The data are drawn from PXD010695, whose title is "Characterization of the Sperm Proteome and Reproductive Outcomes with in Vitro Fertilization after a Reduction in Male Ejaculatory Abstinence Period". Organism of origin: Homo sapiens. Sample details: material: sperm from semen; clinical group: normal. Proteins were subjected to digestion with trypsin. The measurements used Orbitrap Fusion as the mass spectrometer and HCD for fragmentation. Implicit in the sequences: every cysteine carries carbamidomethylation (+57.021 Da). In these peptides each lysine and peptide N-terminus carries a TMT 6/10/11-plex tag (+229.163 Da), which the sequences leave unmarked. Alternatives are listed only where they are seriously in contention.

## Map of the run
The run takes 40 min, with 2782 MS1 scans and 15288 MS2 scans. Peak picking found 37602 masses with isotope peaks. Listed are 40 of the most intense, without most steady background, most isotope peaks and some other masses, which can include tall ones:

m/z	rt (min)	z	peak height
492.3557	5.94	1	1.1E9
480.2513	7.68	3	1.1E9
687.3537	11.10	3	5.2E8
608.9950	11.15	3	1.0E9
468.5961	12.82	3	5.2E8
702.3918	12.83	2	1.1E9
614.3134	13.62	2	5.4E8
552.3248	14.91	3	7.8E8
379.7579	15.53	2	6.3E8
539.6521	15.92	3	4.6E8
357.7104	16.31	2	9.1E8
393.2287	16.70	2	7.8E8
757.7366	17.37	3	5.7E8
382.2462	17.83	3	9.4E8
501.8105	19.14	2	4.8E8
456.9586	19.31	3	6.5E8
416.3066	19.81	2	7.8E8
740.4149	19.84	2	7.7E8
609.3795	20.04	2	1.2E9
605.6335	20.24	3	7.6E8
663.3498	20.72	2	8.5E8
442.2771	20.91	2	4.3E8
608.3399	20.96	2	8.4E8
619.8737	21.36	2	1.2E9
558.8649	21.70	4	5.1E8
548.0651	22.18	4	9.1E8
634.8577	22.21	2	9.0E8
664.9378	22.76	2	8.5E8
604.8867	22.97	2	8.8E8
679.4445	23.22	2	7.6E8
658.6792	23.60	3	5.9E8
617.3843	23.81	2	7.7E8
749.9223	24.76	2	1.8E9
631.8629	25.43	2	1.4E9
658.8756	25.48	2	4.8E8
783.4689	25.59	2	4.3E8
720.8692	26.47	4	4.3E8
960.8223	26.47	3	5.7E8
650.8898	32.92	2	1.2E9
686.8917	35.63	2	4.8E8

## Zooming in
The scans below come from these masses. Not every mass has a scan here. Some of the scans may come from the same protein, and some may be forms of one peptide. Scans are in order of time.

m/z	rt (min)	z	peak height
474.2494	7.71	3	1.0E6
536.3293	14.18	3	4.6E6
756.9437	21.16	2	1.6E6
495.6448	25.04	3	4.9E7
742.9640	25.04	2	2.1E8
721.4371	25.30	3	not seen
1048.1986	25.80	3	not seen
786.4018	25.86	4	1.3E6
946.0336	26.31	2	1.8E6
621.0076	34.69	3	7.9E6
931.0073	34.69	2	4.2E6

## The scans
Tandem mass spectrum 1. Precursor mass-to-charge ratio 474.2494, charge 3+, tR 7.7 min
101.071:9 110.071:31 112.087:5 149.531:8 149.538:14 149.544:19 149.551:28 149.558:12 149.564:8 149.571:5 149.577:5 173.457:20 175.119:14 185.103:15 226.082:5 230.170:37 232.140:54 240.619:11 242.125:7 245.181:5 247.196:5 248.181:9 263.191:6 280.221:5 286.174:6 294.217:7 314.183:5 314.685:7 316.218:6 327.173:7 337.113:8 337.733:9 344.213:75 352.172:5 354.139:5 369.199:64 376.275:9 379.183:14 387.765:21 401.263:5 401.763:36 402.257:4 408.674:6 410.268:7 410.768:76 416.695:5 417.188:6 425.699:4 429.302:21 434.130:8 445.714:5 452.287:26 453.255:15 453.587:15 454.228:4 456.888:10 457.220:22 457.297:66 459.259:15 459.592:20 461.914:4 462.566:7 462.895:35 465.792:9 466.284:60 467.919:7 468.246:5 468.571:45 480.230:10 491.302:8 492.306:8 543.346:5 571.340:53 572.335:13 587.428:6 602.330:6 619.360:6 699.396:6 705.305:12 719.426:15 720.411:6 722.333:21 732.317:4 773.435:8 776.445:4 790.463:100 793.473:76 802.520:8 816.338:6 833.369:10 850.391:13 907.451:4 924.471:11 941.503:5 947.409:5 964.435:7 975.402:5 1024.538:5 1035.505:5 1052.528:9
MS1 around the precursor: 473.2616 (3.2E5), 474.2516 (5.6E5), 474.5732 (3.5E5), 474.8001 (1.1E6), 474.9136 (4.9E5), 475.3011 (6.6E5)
Candidate sequences:
* NIGGDEDDK 90%
Identified fragments: 376.28 y1, 491.30 y2, 850.39 y5, 425.70 y5++, 964.44 y7, 344.21 b1, 457.30 b2, 571.34 b4, 833.37 y5-NH3, 416.70 y5-H2O++, 417.19 y5-NH3++, 947.41 y7-NH3, 316.22 a1, 429.30 a2, 543.35 a4, 468.25 p-H2O+++, 468.57 p-NH3+++, 230.17 tag ion

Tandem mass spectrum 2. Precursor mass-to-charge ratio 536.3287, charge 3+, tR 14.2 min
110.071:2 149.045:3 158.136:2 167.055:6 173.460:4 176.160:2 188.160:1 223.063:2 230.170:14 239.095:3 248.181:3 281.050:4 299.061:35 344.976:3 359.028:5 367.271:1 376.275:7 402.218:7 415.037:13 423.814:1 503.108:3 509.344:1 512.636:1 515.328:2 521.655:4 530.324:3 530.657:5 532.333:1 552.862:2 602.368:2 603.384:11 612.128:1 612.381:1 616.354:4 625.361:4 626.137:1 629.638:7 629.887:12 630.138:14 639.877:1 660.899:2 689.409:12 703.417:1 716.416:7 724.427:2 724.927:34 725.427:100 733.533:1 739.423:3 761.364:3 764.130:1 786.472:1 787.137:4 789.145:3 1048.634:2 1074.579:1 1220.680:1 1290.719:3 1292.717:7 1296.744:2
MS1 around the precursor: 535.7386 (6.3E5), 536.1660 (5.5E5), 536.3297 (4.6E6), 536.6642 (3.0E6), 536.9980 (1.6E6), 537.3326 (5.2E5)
Candidate sequences:
* GDTSGNLKK 90%
Identified fragments: 376.28 y1, 733.53 y2, 367.27 y2++, 423.81 y3++, 509.34 y5++, 552.86 y6++, 603.38 y7++, 660.90 y8++, 402.22 b2, 761.36 b6, 616.35 b8++, 530.32 p-H2O+++, 530.66 p-NH3+++, 230.17 tag ion

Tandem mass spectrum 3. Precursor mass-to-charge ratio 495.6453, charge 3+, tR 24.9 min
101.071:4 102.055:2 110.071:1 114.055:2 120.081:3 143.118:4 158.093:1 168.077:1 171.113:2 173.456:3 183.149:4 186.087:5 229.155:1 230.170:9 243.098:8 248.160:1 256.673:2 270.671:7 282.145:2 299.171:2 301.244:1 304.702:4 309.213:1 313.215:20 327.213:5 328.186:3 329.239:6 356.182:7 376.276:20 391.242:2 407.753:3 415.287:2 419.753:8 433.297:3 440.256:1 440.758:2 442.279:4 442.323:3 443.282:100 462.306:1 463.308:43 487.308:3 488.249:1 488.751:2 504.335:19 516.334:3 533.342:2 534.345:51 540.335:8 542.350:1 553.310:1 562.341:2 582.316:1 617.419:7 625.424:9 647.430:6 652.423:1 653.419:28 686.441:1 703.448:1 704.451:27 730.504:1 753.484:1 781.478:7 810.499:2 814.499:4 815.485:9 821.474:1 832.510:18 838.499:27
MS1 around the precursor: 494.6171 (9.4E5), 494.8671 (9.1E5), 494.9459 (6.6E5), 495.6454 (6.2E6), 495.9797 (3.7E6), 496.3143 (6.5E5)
Candidate sequences:
* VNPIQGLASK 99%
Identified fragments: 376.28 y1, 463.31 y2, 534.35 y3, 647.43 y4, 704.45 y5, 832.51 y6, 329.24 b1, 443.28 b2, 540.34 b3, 653.42 b4, 781.48 b5, 838.50 b6, 516.33 y3-H2O, 686.44 y5-H2O, 814.50 y6-H2O, 815.49 y6-NH3, 407.75 y6-H2O++, 821.47 b6-NH3, 301.24 a1, 415.29 a2, 625.42 a4, 753.48 a5, 810.50 a6, 143.12 int(GL-CO), 158.09 int(QG-CO), 171.11 int(GL), 186.09 int(QG), 299.17 int(IQG), 101.07 immonium Q, 230.17 tag ion

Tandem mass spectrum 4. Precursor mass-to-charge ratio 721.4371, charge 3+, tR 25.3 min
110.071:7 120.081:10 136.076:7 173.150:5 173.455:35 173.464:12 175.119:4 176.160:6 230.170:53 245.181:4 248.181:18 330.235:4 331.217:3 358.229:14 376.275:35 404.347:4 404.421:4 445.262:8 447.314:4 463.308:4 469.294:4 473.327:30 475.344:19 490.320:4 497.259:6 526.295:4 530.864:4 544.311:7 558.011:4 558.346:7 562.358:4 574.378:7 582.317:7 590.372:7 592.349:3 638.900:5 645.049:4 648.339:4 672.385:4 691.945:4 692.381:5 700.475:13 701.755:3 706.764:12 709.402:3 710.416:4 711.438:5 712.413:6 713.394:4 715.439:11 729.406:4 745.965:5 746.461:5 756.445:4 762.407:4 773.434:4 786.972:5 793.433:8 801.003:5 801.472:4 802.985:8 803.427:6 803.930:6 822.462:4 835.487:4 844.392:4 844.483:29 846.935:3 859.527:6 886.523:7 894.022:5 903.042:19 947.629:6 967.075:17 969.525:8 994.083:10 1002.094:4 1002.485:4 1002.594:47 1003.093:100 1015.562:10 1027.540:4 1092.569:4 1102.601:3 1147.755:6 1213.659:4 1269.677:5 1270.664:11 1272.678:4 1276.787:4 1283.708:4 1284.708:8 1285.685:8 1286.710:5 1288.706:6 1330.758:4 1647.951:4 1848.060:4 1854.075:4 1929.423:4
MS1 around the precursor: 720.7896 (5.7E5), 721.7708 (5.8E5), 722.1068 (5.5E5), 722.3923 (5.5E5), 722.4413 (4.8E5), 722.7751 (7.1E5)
Candidate sequences:
* QSINTIESLKDVK 99%
Identified fragments: 376.28 y1, 475.34 y2, 590.37 y3, 947.63 y4, 530.86 y5++, 1147.76 y6, 574.38 y6++, 1276.79 y7, 638.90 y7++, 745.97 y9++, 802.99 y10++, 859.53 y11++, 903.04 y12++, 358.23 b1, 445.26 b2, 558.35 b3, 672.39 b4, 773.43 b5, 886.52 b6, 1015.56 b7, 1102.60 b8, 786.97 b10++, 844.48 b11++, 894.02 b12++, 835.49 b11-H2O++, 330.24 a1, 715.44 p-H2O+++, 230.17 tag ion, 746.46 y9++ 13C

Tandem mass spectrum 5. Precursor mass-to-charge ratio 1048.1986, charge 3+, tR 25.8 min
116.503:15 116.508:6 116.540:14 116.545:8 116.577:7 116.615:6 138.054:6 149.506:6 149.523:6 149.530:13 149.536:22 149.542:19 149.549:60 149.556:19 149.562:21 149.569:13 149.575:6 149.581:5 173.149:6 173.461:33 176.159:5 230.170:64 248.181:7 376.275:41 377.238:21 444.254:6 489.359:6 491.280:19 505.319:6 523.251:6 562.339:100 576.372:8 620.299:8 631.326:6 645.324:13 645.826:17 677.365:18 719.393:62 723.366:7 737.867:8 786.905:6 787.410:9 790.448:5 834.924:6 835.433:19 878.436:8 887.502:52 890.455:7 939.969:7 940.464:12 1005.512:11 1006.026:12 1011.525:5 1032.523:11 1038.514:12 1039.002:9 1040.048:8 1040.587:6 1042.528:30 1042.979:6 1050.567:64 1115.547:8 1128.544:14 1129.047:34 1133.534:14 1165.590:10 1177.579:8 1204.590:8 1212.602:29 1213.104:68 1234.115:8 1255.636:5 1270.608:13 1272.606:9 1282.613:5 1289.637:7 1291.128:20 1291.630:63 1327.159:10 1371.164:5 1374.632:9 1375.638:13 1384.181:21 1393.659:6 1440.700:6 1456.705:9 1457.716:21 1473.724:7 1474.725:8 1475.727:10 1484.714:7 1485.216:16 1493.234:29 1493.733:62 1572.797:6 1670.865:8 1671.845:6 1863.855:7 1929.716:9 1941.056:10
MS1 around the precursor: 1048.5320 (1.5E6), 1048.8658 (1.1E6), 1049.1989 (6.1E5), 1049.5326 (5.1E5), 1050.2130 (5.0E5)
Candidate sequences:
* FNIDGNNERPSPPPNVDYPLDGEK 99%
Identified fragments: 376.28 y1, 505.32 y2, 562.34 y3, 677.37 y4, 790.45 y5, 887.50 y6, 444.25 y6++, 1050.57 y7, 1165.59 y8, 1572.80 y12, 786.91 y12++, 835.43 y13++, 1212.60 y20++, 377.24 b1, 491.28 b2, 719.39 b4, 890.46 b6, 1133.53 b8, 1289.64 b9, 645.32 b9++, 1473.72 b11, 939.97 b15++, 1128.54 b18++, 1291.13 b21++, 1272.61 b9-NH3, 1456.71 b11-NH3, 1282.61 b21-NH3++, 1375.64 b23-NH3++, 576.37 a3, 1042.53 p-NH3+++, 523.25 int(PPNVD), 620.30 int(PPPNVD), 230.17 tag ion, 645.83 b9++ 13C, 787.41 y12++ 13C, 940.46 b15++ 13C, 1129.05 b18++ 13C, 1213.10 y20++ 13C, 1474.73 b11 13C, 1475.73 b11 13C2

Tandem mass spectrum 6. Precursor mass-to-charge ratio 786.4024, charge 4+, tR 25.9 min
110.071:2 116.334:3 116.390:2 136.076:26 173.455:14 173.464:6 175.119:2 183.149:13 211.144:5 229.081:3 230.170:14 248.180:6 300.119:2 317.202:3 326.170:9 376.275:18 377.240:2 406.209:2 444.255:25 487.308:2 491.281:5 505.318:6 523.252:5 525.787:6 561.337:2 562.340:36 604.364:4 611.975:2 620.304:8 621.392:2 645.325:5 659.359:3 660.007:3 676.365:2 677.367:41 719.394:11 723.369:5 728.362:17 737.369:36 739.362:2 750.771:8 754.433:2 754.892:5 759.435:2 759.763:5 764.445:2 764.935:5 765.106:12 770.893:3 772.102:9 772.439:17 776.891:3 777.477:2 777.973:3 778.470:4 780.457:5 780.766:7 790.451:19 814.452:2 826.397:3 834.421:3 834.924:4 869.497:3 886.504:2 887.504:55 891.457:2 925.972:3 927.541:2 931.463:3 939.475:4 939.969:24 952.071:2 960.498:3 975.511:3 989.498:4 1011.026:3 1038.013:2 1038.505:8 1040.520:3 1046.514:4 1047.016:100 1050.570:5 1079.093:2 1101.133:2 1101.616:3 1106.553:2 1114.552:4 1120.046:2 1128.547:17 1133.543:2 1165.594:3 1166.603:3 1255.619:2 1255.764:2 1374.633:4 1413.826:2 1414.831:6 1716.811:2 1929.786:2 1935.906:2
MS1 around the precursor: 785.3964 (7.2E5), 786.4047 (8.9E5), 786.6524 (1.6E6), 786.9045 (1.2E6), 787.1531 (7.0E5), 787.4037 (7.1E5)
Same neutral mass as scan 5, in a different charge state and at about the same time. The peaks in common include scan 5's y2, y3, y4, y5, y6, y6++, y7 and y8.
Candidate sequences:
* FNIDGNNERPSPPPNVDYPLDGEK 99%
Identified fragments: 376.28 y1, 505.32 y2, 562.34 y3, 677.37 y4, 790.45 y5, 887.50 y6, 444.26 y6++, 1050.57 y7, 525.79 y7++, 1165.59 y8, 377.24 b1, 491.28 b2, 604.36 b3, 719.39 b4, 1133.54 b8, 645.33 b9++, 737.37 b11++, 834.42 b13++, 939.97 b15++, 989.50 b16++, 1047.02 b17++, 1128.55 b18++, 487.31 y2-H2O, 659.36 y4-H2O, 772.44 y5-H2O, 869.50 y6-H2O, 728.36 b11-H2O++, 776.89 b12-H2O++, 931.46 b15-NH3++, 1038.01 b17-H2O++, 1038.51 b17-NH3++, 183.15 int(PL-CO), 211.14 int(PL), 326.17 int(PLD), 406.21 int(PPPN), 523.25 int(PPNVD), 620.30 int(PPPNVD), 136.08 immonium Y, 230.17 tag ion, 834.92 b13++ 13C, 1166.60 y8 13C

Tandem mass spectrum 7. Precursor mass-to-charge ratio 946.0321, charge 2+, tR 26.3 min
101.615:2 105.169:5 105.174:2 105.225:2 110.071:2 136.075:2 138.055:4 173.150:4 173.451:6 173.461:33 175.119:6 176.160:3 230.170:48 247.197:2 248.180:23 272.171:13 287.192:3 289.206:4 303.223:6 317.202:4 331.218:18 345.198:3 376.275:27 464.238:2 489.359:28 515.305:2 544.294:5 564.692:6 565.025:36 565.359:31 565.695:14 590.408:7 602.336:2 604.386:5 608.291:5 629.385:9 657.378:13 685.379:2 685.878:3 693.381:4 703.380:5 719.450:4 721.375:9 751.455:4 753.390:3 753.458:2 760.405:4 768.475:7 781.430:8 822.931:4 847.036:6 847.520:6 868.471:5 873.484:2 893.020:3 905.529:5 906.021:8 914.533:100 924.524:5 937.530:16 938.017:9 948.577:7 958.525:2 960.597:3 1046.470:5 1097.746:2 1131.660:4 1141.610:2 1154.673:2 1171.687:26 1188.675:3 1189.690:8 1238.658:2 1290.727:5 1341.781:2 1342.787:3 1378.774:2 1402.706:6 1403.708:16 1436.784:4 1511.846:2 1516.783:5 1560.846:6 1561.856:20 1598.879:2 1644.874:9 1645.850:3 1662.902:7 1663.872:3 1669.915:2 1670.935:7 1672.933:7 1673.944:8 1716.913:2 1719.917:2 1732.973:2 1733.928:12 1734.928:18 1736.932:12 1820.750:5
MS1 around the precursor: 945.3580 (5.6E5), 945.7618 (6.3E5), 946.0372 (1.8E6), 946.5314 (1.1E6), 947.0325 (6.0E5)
Candidate sequences:
* TPSSTGPSPVFDIK 99%
Identified fragments: 376.28 y1, 489.36 y2, 604.39 y3, 751.46 y4, 1131.66 y8, 1188.68 y9, 1560.85 y13, 331.22 b1, 515.31 b3, 602.34 b4, 703.38 b5, 760.41 b6, 1402.71 b12, 303.22 a1, 230.17 tag ion

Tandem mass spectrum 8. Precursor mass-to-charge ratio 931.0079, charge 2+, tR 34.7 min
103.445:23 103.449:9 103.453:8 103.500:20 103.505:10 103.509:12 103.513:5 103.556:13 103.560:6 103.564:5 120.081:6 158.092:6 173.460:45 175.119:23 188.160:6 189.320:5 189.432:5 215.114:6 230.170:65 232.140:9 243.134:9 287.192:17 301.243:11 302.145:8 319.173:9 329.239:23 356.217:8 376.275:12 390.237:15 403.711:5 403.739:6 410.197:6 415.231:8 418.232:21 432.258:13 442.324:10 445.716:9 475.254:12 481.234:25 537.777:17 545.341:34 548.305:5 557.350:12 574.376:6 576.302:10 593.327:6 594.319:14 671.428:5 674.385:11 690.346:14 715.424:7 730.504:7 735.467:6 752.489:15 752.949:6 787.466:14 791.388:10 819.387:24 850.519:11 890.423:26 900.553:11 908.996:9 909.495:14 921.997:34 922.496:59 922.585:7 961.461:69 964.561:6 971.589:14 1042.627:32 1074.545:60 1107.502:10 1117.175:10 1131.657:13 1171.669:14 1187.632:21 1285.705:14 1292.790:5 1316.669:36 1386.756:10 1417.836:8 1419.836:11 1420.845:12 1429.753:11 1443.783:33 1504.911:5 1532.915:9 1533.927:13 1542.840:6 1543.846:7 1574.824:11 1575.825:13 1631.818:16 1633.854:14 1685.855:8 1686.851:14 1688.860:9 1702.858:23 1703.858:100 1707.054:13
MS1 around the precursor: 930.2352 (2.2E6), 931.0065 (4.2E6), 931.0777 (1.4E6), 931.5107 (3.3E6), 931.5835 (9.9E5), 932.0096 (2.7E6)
Candidate sequences:
* GMGTNEAAIIEILSGR 99%
Identified fragments: 175.12 y1, 232.14 y2, 319.17 y3, 432.26 y4, 545.34 y5, 674.39 y6, 787.47 y7, 900.55 y8, 971.59 y9, 1042.63 y10, 1171.67 y11, 1285.71 y12, 1386.76 y13, 1443.78 y14, 1574.82 y15, 287.19 b1, 418.23 b2, 475.25 b3, 576.30 b4, 690.35 b5, 819.39 b6, 890.42 b7, 961.46 b8, 1074.55 b9, 1187.63 b10, 1316.67 b11, 1429.75 b12, 1542.84 b13, 158.09 y1-NH3, 215.11 y2-NH3, 302.15 y3-NH3, 415.23 y4-NH3, 390.24 a2, 548.31 a4, 791.39 a6, 922.00 p-H2O++, 922.50 p-NH3++, 243.13 int(IE), 356.22 int(IIE), 230.17 tag ion, 1543.85 b13 13C, 1575.83 y15 13C

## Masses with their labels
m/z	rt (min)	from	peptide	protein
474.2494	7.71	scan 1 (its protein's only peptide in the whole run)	NIGGDEDDK	CD3E (rests on one peptide)
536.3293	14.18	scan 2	GDTSGNLKK	ANXA13
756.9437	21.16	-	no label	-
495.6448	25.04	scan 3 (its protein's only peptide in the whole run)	VNPIQGLASK	COX4I1 (rests on one peptide)
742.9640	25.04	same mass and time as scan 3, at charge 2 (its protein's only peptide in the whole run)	VNPIQGLASK	COX4I1 (rests on one peptide)
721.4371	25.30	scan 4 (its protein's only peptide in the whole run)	QSINTIESLKDVK	EXOC3 (rests on one peptide)
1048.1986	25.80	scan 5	FNIDGNNERPSPPPNVDYPLDGEK	ACTR10
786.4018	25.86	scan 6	FNIDGNNERPSPPPNVDYPLDGEK	ACTR10
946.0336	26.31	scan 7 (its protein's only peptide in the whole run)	TPSSTGPSPVFDIK	PTPRJ (rests on one peptide)
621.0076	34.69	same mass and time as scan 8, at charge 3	GMGTNEAAIIEILSGR	ANXA13
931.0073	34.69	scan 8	GMGTNEAAIIEILSGR	ANXA13

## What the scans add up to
- Scans 2 and 8: 2 peptides of Annexin A13 (ANXA13, P27216). These scans cover residues 29-44 and 142-150 of its 316 residues.